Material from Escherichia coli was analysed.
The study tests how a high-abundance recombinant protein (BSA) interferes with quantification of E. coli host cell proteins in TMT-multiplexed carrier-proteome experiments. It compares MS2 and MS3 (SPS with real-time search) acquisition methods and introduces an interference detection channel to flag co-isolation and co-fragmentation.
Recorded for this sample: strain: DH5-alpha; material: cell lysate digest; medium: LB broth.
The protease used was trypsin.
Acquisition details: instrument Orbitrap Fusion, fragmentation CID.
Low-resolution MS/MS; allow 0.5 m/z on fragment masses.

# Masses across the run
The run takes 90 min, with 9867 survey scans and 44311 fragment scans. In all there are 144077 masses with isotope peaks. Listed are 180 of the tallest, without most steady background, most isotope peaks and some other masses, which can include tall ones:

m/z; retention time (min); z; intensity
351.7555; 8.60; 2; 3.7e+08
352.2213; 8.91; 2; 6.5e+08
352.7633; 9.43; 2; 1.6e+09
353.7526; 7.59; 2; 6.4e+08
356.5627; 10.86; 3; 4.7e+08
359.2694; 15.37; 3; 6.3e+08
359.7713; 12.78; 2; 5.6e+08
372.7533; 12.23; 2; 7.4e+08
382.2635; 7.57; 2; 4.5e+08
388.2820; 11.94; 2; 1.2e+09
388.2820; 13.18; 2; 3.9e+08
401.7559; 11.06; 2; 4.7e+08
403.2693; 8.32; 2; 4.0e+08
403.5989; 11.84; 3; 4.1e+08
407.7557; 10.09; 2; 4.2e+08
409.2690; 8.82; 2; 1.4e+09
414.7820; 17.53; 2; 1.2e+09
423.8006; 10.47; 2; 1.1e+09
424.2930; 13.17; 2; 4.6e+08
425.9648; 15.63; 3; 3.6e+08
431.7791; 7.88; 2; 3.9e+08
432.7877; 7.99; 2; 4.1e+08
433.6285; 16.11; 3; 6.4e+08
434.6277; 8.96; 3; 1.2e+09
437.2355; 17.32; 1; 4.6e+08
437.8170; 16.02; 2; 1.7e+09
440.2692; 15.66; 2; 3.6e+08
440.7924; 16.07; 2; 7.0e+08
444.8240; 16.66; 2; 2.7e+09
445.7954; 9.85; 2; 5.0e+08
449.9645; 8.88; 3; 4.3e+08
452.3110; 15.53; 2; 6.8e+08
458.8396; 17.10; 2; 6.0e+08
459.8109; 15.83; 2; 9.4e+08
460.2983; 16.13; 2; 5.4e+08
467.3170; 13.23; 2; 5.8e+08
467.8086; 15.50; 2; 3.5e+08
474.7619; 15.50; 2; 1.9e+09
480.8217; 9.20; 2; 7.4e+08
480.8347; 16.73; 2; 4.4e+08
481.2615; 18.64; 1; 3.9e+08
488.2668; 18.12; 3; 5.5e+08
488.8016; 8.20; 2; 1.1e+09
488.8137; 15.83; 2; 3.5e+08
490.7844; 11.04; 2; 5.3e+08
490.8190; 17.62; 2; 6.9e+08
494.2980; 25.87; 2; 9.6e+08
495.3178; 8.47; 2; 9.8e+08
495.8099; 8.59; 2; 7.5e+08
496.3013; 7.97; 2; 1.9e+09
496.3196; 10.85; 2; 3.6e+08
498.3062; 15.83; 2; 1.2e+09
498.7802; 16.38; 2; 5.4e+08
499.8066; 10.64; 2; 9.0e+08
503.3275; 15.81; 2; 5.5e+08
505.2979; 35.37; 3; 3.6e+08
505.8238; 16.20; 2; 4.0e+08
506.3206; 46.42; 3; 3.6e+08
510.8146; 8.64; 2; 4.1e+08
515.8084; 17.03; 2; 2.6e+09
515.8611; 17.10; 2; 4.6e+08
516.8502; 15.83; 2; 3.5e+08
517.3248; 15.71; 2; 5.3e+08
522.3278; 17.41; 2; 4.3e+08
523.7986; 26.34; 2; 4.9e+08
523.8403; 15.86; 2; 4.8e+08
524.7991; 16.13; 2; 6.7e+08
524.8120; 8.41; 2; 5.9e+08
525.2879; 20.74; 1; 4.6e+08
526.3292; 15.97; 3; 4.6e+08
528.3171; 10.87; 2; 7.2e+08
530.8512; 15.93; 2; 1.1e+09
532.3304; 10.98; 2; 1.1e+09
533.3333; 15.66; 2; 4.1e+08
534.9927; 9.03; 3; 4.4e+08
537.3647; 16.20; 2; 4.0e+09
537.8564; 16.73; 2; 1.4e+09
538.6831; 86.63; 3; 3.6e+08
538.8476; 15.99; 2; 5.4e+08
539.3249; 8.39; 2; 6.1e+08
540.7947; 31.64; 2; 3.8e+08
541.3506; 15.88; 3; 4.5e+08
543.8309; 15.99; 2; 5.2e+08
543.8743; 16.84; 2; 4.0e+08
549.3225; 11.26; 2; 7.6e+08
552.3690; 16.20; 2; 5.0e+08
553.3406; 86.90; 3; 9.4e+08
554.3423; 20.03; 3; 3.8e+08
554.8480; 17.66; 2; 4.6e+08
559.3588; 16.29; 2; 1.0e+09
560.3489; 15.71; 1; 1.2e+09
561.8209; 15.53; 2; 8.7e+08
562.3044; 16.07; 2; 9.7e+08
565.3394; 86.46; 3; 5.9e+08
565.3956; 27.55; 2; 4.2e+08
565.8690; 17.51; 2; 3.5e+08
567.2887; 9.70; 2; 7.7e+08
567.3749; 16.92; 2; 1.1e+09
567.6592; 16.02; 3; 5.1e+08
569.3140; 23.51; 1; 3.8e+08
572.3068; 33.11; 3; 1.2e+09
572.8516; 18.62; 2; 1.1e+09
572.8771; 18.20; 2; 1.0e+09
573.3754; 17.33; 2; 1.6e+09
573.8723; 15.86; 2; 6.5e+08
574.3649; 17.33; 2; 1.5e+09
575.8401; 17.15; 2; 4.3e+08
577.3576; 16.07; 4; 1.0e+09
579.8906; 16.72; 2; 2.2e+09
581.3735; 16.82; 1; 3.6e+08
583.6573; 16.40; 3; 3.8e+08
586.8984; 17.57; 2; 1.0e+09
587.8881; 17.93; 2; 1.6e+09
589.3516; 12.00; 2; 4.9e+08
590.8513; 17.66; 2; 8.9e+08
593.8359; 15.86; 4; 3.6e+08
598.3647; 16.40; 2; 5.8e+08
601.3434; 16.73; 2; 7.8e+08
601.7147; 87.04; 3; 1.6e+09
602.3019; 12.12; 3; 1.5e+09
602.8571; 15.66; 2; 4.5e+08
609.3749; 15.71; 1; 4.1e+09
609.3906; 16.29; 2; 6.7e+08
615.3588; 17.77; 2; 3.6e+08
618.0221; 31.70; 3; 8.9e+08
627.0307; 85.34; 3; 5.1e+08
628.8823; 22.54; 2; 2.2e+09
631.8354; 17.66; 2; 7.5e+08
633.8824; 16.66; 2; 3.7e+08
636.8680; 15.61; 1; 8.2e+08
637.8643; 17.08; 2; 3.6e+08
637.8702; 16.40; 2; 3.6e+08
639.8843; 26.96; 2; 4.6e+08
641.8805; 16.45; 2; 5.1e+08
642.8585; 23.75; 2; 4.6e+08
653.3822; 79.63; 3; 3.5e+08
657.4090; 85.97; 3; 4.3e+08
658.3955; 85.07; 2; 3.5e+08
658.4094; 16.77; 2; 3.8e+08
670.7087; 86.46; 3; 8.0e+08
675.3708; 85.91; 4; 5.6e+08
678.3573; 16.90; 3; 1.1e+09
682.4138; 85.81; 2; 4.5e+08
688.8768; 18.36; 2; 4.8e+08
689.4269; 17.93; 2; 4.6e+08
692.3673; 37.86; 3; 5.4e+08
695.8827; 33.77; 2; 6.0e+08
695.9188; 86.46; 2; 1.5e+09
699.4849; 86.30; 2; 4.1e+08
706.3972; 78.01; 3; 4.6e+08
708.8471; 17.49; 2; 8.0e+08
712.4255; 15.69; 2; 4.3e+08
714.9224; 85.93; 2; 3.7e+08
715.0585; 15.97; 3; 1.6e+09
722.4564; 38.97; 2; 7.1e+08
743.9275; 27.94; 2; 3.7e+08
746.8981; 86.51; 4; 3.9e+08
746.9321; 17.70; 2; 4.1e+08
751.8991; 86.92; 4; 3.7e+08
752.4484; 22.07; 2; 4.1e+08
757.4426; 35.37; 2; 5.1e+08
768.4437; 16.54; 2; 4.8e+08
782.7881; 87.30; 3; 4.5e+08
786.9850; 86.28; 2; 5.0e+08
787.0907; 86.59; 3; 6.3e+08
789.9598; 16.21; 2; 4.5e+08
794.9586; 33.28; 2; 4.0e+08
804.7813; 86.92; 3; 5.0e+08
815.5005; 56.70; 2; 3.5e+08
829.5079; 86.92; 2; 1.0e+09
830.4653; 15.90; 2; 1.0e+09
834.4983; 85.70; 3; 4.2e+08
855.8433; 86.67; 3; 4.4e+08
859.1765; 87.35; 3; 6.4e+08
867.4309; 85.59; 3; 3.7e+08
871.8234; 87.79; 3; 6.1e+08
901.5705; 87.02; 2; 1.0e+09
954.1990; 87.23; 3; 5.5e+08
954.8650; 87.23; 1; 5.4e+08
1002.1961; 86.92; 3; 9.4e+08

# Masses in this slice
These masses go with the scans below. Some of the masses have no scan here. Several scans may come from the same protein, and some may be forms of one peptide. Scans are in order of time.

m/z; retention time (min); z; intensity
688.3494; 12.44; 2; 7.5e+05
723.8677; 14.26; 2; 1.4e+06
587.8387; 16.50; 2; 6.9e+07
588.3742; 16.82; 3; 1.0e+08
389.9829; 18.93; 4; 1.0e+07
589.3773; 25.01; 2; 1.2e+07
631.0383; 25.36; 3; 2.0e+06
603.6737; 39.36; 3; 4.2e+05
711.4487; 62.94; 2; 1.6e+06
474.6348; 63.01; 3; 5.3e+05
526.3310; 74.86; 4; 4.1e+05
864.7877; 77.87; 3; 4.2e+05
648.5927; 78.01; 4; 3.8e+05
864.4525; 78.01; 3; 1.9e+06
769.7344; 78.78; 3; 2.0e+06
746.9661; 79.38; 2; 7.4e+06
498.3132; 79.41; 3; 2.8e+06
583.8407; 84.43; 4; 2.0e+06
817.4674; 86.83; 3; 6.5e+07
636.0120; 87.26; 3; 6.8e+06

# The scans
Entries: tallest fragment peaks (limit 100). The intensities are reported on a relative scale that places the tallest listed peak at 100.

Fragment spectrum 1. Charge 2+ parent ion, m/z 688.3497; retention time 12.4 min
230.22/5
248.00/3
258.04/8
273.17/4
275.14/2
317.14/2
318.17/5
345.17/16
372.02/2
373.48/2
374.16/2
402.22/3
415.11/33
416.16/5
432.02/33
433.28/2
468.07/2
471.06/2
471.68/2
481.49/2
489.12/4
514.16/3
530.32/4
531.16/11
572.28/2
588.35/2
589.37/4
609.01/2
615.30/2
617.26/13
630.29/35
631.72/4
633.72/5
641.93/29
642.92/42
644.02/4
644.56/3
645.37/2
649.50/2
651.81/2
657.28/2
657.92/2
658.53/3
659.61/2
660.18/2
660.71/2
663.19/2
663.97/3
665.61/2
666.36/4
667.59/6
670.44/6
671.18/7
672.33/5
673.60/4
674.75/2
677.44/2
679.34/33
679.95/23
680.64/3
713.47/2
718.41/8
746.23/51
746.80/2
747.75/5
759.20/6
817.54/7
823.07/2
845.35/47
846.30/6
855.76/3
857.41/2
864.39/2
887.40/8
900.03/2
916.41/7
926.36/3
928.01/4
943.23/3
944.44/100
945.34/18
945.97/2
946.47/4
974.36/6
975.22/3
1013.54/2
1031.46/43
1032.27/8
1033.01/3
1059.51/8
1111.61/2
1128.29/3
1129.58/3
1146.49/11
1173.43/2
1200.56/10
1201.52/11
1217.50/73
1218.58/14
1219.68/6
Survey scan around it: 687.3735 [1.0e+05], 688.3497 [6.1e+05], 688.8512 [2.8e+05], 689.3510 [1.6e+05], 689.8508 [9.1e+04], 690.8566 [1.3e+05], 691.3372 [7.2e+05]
Potential peptides:
1) (tmt)-DGSQEVVPC(cam)R, probability 99%
Peaks accounted for:
ion	m/z
y2-NH3	318.17
b1	345.17
b2	402.22
y3-NH3	415.11
y3-NH3+i	416.16
y3	432.02
b3	489.12
y4-NH3	514.16
y4	531.16
b4	617.26
y5	630.29
precursor-H2O²⁺	679.34
b5	746.23
b6	845.35
b6+i	846.30
y7	887.40
a7	916.41
b7-H2O	926.36
b7	944.44
b7+i	945.34
y8	974.36
y8+i	975.22
y9	1031.46
y9+i	1032.27
b9	1201.52

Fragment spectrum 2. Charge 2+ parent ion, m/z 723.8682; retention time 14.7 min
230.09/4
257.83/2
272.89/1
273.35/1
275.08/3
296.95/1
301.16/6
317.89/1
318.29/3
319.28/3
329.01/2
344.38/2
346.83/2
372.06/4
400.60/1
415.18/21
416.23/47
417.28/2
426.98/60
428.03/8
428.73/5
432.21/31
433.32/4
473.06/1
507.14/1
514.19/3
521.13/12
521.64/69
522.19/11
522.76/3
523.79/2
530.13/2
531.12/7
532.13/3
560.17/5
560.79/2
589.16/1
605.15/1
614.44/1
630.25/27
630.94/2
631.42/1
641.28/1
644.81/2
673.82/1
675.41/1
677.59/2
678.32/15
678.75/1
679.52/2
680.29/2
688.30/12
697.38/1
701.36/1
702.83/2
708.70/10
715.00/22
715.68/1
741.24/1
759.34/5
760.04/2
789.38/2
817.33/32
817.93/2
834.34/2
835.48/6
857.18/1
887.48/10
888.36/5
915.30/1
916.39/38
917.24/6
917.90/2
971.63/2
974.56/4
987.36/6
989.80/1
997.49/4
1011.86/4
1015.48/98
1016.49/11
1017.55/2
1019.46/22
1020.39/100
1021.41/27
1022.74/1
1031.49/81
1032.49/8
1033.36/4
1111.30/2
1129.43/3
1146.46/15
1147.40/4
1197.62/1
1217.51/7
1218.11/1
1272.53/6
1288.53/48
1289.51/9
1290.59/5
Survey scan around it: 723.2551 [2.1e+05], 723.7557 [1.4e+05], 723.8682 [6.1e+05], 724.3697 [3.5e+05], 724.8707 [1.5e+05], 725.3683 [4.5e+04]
Relative to scan 1, this peptide measures about 71.04 Da heavier. Shared peaks include that scan's y3, y4, y5, y7, y8 and y9. Moved by the same mass: scan 1's b1 to 416.23 (b2 here), b3 to 560.17 (b4 here), b4 to 688.30 (b5 here), b5 to 817.33 (b6 here), b6 to 916.39 (b7 here).
Potential peptides:
1) (tmt)-ADGSQEVVPC(cam)R, probability 99%
Peaks accounted for:
ion	m/z
b1	301.16
y3-NH3	415.18
b2	416.23
b2+i	417.28
y3	432.21
y3+i	433.32
y4-NH3	514.19
y4	531.12
y4+i	532.13
b4	560.17
y5	630.25
b5	688.30
precursor-H2O²⁺	715.00
y6	759.34
b6	817.33
y7	887.48
y7+i	888.36
b7	916.39
b7+i	917.24
y8	974.56
b8-H2O	997.49
b8	1015.48
b8+i	1016.49
y9	1031.49
y9+i	1032.49
y10-NH3	1129.43
y10	1146.46
y10+i	1147.40
b10	1272.53

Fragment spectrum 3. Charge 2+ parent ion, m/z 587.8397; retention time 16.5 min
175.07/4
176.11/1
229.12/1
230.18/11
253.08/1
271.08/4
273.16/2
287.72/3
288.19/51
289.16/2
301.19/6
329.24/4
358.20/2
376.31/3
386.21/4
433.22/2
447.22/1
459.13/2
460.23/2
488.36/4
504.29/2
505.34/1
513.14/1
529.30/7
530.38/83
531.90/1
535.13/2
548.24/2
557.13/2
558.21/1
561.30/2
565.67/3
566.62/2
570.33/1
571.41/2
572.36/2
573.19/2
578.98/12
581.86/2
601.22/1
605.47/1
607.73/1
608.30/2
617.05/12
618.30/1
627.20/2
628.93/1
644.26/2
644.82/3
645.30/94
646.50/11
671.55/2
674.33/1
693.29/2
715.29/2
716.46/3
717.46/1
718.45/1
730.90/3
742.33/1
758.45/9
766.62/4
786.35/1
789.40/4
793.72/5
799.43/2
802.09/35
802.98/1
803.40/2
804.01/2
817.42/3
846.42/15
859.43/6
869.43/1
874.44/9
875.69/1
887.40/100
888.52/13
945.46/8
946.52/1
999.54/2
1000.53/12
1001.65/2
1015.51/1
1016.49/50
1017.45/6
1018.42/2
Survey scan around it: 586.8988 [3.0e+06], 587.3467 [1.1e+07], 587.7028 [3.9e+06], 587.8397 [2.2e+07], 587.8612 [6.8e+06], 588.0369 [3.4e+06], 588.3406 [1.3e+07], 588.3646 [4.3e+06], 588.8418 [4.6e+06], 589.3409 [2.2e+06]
Potential peptides:
1) (tmt)-AGTADIEIR, probability 99%
Peaks accounted for:
ion	m/z
y1	175.07
y2-NH3	271.08
a1	273.16
y2	288.19
b1	301.19
b3	459.13
y4	530.38
precursor-H2O²⁺	578.98
y5	645.30
y6	716.46
y6+i	717.46
b6	758.45
y7	817.42
a7	859.43
y8	874.44
b7	887.40
b7+i	888.52
b8	1000.53
b8+i	1001.65

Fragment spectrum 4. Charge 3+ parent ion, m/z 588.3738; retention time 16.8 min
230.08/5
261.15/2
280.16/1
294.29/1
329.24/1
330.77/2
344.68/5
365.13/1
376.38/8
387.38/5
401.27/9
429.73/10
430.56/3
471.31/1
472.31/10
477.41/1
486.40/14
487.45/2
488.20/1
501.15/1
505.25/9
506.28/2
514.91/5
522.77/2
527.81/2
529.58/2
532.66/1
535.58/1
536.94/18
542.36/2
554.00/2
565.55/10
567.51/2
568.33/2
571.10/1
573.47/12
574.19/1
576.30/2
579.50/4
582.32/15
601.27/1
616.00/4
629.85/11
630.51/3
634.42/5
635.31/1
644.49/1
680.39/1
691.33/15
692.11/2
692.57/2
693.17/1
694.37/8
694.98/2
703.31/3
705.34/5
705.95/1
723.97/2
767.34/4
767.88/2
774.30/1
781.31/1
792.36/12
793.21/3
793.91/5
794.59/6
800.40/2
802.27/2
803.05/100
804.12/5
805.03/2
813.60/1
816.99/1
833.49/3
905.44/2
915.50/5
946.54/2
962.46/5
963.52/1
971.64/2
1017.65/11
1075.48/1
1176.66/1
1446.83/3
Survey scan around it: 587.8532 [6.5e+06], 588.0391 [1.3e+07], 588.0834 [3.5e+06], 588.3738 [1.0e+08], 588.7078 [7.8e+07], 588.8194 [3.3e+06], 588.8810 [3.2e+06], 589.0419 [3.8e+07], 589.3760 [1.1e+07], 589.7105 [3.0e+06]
Potential peptides:
1) (tmt)-K(tmt)TLGLTGEEK(tmt), probability 99%
Peaks accounted for:
ion	m/z
b2²⁺	344.68
y1	376.38
b3²⁺	401.27
b4²⁺	429.73
b5²⁺	486.40
y2	505.25
y2+i	506.28
b6²⁺	536.94
b7²⁺	565.55
precursor-H2O³⁺	582.32
b8²⁺	629.85
y3	634.42
y3+i	635.31
y4	691.33
b9²⁺	694.37
y5	792.36
y5+i	793.21
y6	905.44
y7	962.46
y7+i	963.52
b5	971.64
y9	1176.66

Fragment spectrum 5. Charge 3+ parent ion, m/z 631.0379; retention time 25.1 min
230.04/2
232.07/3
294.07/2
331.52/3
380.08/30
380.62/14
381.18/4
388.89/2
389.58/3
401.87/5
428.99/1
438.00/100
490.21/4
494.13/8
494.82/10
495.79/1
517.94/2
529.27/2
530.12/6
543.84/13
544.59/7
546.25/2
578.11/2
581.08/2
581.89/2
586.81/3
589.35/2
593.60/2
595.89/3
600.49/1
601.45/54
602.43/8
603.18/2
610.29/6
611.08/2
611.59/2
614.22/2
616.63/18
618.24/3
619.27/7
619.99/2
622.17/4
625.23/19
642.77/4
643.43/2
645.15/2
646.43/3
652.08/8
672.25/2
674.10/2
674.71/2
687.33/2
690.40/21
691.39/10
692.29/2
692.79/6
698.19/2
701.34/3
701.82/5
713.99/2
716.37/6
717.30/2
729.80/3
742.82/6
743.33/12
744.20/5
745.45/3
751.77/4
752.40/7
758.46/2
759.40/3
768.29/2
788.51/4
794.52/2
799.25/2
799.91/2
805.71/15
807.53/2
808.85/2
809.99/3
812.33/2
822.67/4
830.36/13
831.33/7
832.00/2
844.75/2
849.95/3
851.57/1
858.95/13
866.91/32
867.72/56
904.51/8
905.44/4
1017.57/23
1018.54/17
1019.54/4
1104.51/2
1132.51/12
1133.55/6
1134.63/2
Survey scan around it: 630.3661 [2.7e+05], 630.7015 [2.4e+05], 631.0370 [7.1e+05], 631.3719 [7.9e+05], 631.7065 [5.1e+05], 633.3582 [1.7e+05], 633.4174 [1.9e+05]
Potential peptides:
1) (tmt)-K(tmt)GDDIVDTVTLTR, probability 99%
Peaks accounted for:
ion	m/z
b3²⁺	380.08
b4²⁺	438.00
y4	490.21
b6²⁺	543.84
b7²⁺	601.45
precursor-H2O³⁺	625.23
y6	690.40
y6+i	691.39
b10-H2O²⁺ or b10-NH3²⁺	743.33
b3	759.40
b12²⁺	858.95
y8	904.51
y8+i	905.44
y9	1017.57
y9+i	1018.54
y10	1132.51
y10+i	1133.55

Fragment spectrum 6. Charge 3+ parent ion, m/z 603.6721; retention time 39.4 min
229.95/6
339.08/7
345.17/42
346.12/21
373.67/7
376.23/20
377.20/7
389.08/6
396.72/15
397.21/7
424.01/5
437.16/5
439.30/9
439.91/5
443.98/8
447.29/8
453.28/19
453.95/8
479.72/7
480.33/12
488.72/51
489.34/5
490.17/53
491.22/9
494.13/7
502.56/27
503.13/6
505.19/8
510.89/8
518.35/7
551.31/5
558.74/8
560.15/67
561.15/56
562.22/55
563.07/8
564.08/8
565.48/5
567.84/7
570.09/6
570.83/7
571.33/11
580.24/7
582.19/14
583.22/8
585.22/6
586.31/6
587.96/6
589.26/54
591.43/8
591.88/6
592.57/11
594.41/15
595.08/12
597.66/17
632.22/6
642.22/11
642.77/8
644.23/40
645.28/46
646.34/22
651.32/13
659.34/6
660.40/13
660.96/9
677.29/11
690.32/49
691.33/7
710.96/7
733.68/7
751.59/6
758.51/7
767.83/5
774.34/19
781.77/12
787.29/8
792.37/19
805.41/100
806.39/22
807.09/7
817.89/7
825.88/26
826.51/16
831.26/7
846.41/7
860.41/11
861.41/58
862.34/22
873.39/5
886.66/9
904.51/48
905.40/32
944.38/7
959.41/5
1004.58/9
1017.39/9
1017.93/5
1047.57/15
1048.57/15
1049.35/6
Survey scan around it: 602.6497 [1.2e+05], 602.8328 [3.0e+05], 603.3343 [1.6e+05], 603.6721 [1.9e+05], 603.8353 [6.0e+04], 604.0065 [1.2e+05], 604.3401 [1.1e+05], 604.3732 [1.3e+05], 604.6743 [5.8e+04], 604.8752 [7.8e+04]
Relative to scan 5, the neutral mass is about 82.10 Da lighter. The peaks in common include scan 5's y4, y6, y8 and y9. Shifted by that mass, divided by the ion's charge: that scan's b3 to 677.29 (b4 here), b4²⁺ to 396.72 (b5²⁺ here), b6²⁺ to 502.56 (b7²⁺ here), b7²⁺ to 560.15 (b8²⁺ here), b12²⁺ to 817.89 (b13²⁺ here).
Potential peptides:
1) FK(tmt)GDDIVDTVTLTR, probability 99%
Peaks accounted for:
ion	m/z
y3	389.08
b5²⁺	396.72
y4	490.17
y4+i	491.22
b7²⁺	502.56
b2	505.19
b8²⁺	560.15
y5	589.26
precursor-H2O³⁺	597.66
b10-H2O²⁺	651.32
b4-H2O	659.34
b10²⁺	660.40
b4	677.29
y6	690.32
y6+i	691.33
b11²⁺	710.96
b5-H2O	774.34
b5	792.37
y7	805.41
y7+i	806.39
b13²⁺	817.89
y8	904.51
b7	1004.58
y9	1017.39

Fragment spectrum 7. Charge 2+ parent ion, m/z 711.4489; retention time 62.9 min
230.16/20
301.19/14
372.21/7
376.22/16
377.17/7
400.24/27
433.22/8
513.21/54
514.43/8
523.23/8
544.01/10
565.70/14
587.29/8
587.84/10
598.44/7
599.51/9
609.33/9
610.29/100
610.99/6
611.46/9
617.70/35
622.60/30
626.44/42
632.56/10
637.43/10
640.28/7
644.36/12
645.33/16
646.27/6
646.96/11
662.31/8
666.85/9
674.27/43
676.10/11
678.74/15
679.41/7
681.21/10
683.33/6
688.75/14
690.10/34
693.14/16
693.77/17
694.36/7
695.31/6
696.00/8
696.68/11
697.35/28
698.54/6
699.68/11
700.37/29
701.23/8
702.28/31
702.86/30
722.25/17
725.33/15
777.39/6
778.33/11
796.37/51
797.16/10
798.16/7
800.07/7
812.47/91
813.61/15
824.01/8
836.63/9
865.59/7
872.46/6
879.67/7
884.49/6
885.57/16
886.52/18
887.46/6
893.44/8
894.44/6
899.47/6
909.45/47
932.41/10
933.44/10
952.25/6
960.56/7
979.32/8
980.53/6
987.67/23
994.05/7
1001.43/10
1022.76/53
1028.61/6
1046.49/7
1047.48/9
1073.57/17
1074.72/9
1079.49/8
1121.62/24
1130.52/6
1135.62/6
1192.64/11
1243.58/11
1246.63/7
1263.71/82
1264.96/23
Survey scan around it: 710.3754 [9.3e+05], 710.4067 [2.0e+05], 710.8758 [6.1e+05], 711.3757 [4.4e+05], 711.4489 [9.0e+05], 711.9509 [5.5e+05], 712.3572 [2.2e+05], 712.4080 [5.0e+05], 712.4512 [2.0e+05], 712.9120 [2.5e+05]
Potential peptides:
1) (tmt)-AVLLADSFK(tmt), probability 99%
Peaks accounted for:
ion	m/z
b1	301.19
a2	372.21
y1	376.22
b2	400.24
b3	513.21
y2	523.23
a4	598.44
y3	610.29
b4	626.44
b5-H2O	679.41
b5	697.35
b5+i	698.54
precursor-H2O²⁺	702.28
y4	725.33
y5-H2O	778.33
y5	796.37
b6	812.47
b6+i	813.61
b7	899.47
y6	909.45
y7	1022.76
b8-H2O	1028.61
b8	1046.49
y8	1121.62

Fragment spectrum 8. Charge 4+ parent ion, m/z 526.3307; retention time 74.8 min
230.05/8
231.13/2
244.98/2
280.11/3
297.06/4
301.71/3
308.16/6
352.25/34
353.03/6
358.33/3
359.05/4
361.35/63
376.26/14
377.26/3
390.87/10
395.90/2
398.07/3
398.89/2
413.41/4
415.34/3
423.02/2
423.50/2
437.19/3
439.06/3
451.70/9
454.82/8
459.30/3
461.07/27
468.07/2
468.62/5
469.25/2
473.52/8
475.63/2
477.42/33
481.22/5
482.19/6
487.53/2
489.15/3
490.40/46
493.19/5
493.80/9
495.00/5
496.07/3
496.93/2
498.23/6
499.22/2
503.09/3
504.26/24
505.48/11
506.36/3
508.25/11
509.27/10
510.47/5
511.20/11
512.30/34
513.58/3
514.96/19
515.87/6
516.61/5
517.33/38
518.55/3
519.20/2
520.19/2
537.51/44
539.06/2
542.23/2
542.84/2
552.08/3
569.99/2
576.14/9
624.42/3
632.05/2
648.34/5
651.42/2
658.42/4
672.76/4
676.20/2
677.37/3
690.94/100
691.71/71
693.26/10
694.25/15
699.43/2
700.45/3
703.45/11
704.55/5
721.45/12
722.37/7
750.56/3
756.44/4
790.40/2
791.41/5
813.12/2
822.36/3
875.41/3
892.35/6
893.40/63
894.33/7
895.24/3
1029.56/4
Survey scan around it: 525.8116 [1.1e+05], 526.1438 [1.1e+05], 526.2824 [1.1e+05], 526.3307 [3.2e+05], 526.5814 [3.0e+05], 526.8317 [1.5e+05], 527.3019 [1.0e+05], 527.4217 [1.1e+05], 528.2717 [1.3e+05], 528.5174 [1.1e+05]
Potential peptides: unidentified

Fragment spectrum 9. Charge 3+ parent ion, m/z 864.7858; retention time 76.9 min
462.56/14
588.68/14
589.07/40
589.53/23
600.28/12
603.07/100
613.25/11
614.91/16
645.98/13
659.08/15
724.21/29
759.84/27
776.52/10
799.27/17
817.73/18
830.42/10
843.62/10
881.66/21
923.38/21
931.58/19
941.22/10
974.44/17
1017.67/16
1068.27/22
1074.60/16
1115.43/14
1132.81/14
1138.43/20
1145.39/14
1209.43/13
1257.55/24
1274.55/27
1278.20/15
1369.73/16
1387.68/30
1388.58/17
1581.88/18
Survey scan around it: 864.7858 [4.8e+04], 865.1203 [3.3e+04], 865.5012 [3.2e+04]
Potential peptides:
1) (tmt)-ALWN(deam)QPAGHLEADETLVEAAAR, probability 60%
2) (tmt)-ALWNQ(deam)PAGHLEADETLVEAAAR, probability 35%
Positional isomers that this scan does not fully resolve.
Fragments explained for the leading candidate:
ion	m/z
b3	600.28
b9²⁺	603.07
b11²⁺	724.21
b12²⁺	759.84
b13²⁺ or y16-H2O²⁺	817.73
y8	830.42
b5	843.62
b6-NH3 or b15-H2O²⁺	923.38
y10	1074.60
y11	1145.39
b21²⁺	1209.43
y12-NH3	1257.55
y12	1274.55
y13	1387.68
y13+i	1388.58
y15	1581.88

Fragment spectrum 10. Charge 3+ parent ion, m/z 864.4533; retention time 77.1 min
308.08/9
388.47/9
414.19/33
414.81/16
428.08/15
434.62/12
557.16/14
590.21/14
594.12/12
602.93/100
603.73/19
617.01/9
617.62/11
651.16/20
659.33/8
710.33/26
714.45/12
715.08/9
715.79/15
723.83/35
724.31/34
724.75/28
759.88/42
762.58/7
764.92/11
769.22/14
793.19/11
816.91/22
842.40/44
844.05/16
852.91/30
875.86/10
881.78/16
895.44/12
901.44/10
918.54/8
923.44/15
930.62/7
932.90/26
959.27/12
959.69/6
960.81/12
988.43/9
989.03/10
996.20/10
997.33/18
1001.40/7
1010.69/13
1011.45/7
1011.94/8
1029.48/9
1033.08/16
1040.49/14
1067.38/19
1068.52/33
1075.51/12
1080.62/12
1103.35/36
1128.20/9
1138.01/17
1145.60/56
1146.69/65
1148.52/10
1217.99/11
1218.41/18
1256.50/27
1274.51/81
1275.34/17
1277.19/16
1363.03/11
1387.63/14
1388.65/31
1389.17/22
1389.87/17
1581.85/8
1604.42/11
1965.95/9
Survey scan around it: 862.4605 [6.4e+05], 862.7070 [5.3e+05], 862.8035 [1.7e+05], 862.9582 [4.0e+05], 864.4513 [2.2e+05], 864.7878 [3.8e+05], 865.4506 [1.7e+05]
Potential peptides:
1) (tmt)-ALWNQPAGHLEADETLVEAAAR, probability 99%
Peaks accounted for:
ion	m/z
b2	414.19
b9²⁺	602.93
b10²⁺	659.33
b4	714.45
b11²⁺	723.83
b12²⁺	759.88
y14²⁺	762.58
b13²⁺	816.91
b5	842.40
y17²⁺	875.86
b14²⁺	881.78
y18-H2O²⁺	930.62
b16²⁺	988.43
b17-NH3²⁺ or b17-H2O²⁺	1029.48
b8	1067.38
y20-H2O²⁺	1080.62
b19²⁺	1138.01
y11	1145.60
y12-H2O	1256.50
y12	1274.51
y12+i	1275.34
y13	1387.63
y15	1581.85

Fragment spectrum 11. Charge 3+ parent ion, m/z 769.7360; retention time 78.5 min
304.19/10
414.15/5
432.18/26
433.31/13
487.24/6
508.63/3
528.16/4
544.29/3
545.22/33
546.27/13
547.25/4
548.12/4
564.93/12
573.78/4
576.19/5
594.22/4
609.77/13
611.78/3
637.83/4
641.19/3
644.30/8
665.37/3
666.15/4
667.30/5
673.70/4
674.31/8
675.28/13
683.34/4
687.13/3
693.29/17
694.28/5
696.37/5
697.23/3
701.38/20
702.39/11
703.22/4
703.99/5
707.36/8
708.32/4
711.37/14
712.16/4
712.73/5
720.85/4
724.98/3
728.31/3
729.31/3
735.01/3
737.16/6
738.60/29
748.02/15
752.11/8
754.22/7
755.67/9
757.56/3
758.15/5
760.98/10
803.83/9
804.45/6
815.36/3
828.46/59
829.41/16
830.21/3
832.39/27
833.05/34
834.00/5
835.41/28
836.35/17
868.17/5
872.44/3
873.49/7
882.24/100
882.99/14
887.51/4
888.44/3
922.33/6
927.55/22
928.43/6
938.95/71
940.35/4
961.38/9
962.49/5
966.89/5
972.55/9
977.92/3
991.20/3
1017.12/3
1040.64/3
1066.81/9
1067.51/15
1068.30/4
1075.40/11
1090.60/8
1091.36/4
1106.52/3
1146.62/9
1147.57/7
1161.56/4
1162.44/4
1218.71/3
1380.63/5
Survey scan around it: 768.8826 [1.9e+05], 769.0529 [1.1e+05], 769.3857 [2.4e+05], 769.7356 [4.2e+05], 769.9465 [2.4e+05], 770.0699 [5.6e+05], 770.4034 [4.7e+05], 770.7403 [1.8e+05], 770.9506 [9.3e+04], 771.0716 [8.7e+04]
Potential peptides:
1) (tmt)-GLRSREM(ox)AAAGNFGGSVPER, probability 98%
Peaks accounted for:
ion	m/z
y2	304.19
b9²⁺	609.77
y6	644.30
y7-H2O	683.34
y7	701.38
y7+i	702.39
b13²⁺	803.83
b14²⁺	832.39
y16²⁺	833.05
b19²⁺	1067.51
b7	1075.40
y11	1090.60
b8	1146.62
b8+i	1147.57
y12	1161.56

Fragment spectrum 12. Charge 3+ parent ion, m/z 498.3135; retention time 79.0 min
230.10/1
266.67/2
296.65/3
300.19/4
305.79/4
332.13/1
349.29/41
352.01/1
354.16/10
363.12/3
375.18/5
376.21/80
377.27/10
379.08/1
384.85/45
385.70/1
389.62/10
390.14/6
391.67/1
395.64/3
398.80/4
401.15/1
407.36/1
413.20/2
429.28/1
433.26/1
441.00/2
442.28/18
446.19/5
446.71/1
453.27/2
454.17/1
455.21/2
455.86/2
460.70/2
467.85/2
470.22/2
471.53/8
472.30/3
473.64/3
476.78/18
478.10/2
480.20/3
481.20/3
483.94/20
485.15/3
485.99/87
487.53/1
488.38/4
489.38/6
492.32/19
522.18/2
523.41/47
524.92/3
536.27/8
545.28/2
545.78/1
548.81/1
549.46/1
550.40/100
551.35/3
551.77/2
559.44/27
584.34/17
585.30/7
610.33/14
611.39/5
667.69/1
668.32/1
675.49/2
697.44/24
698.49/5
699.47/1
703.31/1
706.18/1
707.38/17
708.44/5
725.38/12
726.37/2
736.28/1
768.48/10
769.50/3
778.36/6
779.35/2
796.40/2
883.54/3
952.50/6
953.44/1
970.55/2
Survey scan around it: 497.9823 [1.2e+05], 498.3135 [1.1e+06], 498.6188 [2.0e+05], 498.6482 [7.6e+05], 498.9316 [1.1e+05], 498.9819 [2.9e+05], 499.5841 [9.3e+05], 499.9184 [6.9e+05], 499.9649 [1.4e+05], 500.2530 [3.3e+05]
Compared with scan 7, this peptide measures about 71.04 Da heavier. Shared peaks include scan 7's y1, y2, y3, y4 and y5. Shifted by that mass: scan 7's b3 to 584.34 (b4 here), b4 to 697.44 (b5 here), b5 to 768.48 (b6 here), b6 to 883.54 (b7 here), b7 to 970.55 (b8 here).
Potential peptides:
1) (tmt)-AAVLLADSFK(tmt), probability 99%
Peaks accounted for:
ion	m/z
b5²⁺	349.29
b2-H2O	354.16
y1	376.21
y1+i	377.27
b6²⁺	384.85
y5-H2O²⁺	389.62
y5²⁺	398.80
b7²⁺	442.28
b3-H2O	453.27
b8-H2O²⁺	476.78
b8²⁺	485.99
precursor-H2O³⁺	492.32
y2	523.41
b9-H2O²⁺	550.40
b9²⁺	559.44
b4	584.34
b4+i	585.30
y3	610.33
y3+i	611.39
b5	697.44
b5+i	698.49
y4-H2O	707.38
y4-H2O+i	708.44
y4	725.38
y4+i	726.37
b6	768.48
b6+i	769.50
y5-H2O	778.36
y5	796.40
b7	883.54
b8-H2O	952.50
b8-H2O+i	953.44
b8	970.55

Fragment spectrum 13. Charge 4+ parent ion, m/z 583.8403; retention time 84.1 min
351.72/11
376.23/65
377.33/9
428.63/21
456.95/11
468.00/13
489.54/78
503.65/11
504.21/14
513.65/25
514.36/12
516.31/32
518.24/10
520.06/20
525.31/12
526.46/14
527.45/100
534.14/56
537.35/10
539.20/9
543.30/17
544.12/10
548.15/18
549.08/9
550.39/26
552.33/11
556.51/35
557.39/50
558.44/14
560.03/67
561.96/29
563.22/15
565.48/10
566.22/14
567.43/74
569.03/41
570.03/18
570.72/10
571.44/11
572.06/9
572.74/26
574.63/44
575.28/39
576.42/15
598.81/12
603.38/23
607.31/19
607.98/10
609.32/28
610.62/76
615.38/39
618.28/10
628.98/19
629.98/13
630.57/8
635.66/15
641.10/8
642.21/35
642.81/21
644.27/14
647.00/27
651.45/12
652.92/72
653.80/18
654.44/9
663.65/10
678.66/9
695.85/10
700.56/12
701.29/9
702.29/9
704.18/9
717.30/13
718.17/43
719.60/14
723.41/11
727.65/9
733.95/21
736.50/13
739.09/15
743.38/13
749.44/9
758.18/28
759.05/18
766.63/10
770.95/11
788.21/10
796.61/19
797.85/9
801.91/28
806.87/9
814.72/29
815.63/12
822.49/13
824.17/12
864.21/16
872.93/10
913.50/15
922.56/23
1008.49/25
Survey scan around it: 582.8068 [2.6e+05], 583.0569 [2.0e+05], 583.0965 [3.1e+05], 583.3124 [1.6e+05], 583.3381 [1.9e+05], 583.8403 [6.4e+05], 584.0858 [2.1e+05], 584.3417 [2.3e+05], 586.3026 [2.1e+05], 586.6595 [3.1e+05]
Potential peptides:
1) (tmt)-EGDVLLGISTSGNSANVIK(tmt), probability 99%
Peaks accounted for:
ion	m/z
y1	376.23
y1+i	377.33
y2	489.54
y8²⁺	516.31
b9²⁺	557.39
y9²⁺	560.03
b10²⁺	607.98
y10²⁺	610.62
b11²⁺	651.45
y13²⁺	739.09
b5	743.38
b16²⁺	872.93
b7	913.50
b17²⁺	922.56

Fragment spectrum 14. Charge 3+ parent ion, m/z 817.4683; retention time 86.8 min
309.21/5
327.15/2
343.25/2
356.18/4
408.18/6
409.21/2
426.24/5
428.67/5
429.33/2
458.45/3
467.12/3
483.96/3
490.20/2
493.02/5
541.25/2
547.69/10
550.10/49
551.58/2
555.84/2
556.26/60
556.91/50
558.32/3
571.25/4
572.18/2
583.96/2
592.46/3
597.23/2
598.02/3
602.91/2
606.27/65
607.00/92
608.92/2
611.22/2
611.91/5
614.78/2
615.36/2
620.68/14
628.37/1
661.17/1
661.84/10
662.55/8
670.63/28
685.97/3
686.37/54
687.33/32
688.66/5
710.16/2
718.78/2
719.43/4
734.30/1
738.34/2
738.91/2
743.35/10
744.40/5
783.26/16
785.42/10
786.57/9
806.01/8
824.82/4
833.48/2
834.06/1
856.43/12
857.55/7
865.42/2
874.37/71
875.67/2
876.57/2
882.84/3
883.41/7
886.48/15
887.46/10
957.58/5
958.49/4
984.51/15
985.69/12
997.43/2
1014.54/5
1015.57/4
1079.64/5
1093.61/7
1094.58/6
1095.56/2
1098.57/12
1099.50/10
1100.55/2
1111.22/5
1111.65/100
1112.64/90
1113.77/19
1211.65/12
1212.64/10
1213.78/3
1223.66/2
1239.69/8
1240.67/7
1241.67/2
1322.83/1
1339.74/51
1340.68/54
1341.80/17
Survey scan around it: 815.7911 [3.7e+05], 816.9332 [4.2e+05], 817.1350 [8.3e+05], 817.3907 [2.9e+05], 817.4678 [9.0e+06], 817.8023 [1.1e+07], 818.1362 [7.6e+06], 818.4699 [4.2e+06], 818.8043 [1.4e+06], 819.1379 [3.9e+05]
Potential peptides:
1) (tmt)-IDIGDLQNLQPGATVPVTLTR, probability 99%
Peaks accounted for:
ion	m/z
b1	343.25
y4	490.20
y11²⁺	556.26
b9²⁺	606.27
y12²⁺	620.68
b4	628.37
b10-H2O²⁺ or b10-NH3²⁺	661.84
b10²⁺	670.63
y6	686.37
y6+i	687.33
b5	743.35
b5+i	744.40
b13²⁺	783.26
y7	785.42
b6	856.43
b6+i	857.55
y8	886.48
y8+i	887.46
y9	957.58
y9+i	958.49
b7	984.51
b7+i	985.69
y10	1014.54
y10+i	1015.57
y11-H2O	1093.61
b8	1098.57
b8+i	1099.50
y11	1111.65
b9	1211.65
b9+i	1212.64
y12	1239.69
y12+i	1240.67
b10	1339.74
b10+i	1340.68

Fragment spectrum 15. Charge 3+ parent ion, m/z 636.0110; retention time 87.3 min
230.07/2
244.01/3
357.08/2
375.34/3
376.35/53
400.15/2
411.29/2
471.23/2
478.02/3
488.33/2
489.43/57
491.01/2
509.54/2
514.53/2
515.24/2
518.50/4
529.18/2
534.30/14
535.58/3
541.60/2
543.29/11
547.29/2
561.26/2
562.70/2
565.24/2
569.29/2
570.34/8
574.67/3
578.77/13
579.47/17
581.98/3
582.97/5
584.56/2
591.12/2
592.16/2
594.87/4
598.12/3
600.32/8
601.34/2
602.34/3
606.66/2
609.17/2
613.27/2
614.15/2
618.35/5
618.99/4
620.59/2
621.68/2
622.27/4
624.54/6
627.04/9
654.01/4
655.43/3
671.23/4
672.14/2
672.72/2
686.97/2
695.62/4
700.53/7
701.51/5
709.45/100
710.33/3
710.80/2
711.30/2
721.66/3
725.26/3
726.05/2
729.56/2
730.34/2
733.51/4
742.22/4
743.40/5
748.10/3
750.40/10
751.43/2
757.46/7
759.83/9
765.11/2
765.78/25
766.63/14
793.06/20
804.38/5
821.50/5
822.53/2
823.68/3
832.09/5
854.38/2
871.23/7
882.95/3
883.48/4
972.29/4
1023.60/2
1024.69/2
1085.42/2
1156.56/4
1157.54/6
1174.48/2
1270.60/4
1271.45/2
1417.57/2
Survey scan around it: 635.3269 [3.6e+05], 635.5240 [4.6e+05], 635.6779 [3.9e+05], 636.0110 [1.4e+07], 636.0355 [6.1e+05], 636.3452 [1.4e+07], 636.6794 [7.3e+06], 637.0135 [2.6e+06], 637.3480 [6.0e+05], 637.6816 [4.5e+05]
Potential peptides:
1) NELNEAAETLANFLK(tmt), probability 99%
Peaks accounted for:
ion	m/z
y1	376.35
b4	471.23
y2	489.43
y7²⁺	518.50
b10-H2O²⁺	534.30
b10²⁺	543.29
b11²⁺	578.77
y8²⁺	582.97
b5	600.32
b5+i	601.34
b12-H2O²⁺	627.04
y10²⁺	654.01
b13²⁺	709.45
y4-NH3	733.51
y4	750.40
y4+i	751.43
b14²⁺	765.78
y5	821.50
y5+i	822.53
y13²⁺	832.09
b8-NH3	854.38
b11	1156.56
b12	1270.60
b12+i	1271.45

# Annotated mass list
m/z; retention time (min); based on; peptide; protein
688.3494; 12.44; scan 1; (tmt)-DGSQEVVPC(cam)R; acnA
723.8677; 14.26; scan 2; (tmt)-ADGSQEVVPC(cam)R; acnA
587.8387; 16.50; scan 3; (tmt)-AGTADIEIR; gmhA
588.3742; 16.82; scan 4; (tmt)-K(tmt)TLGLTGEEK(tmt); acnA
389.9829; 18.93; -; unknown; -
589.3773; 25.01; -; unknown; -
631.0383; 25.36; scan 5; (tmt)-K(tmt)GDDIVDTVTLTR; yeiP
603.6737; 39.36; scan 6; FK(tmt)GDDIVDTVTLTR; yeiP
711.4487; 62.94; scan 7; (tmt)-AVLLADSFK(tmt); gmhA
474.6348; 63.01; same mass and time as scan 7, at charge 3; (tmt)-AVLLADSFK(tmt); gmhA
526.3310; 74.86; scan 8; unknown; -
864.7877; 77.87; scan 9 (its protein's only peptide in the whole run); (tmt)-ALWN(deam)QPAGHLEADETLVEAAAR (site uncertain); nudJ (rests on one peptide)
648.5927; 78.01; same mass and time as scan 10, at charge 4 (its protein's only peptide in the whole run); (tmt)-ALWNQPAGHLEADETLVEAAAR; nudJ (rests on one peptide)
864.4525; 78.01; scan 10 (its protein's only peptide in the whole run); (tmt)-ALWNQPAGHLEADETLVEAAAR; nudJ (rests on one peptide)
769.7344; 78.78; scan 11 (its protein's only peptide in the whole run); (tmt)-GLRSREM(ox)AAAGNFGGSVPER; Uncharacterized protein (A0AAN1AP01) (rests on one peptide)
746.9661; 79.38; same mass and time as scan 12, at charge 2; (tmt)-AAVLLADSFK(tmt); gmhA
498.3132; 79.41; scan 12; (tmt)-AAVLLADSFK(tmt); gmhA
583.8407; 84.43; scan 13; (tmt)-EGDVLLGISTSGNSANVIK(tmt); gmhA
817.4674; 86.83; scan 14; (tmt)-IDIGDLQNLQPGATVPVTLTR; acnA
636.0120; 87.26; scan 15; NELNEAAETLANFLK(tmt); gmhA

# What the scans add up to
- Scans 1, 2, 4 and 14: 4 peptides of Aconitate hydratase A (acnA, P25516). These scans cover residues 823-864 of its 891 residues.
- Scans 3, 7, 12, 13 and 15: 5 peptides of Phosphoheptose isomerase (gmhA, P63225). These scans cover residues 8-22, 33-42, 111-129 and 153-161 of its 192 residues.
- Scans 5 and 6: 2 peptides of Elongation factor P-like protein (yeiP, P0A6P0). These scans cover residues 56-69 of its 190 residues.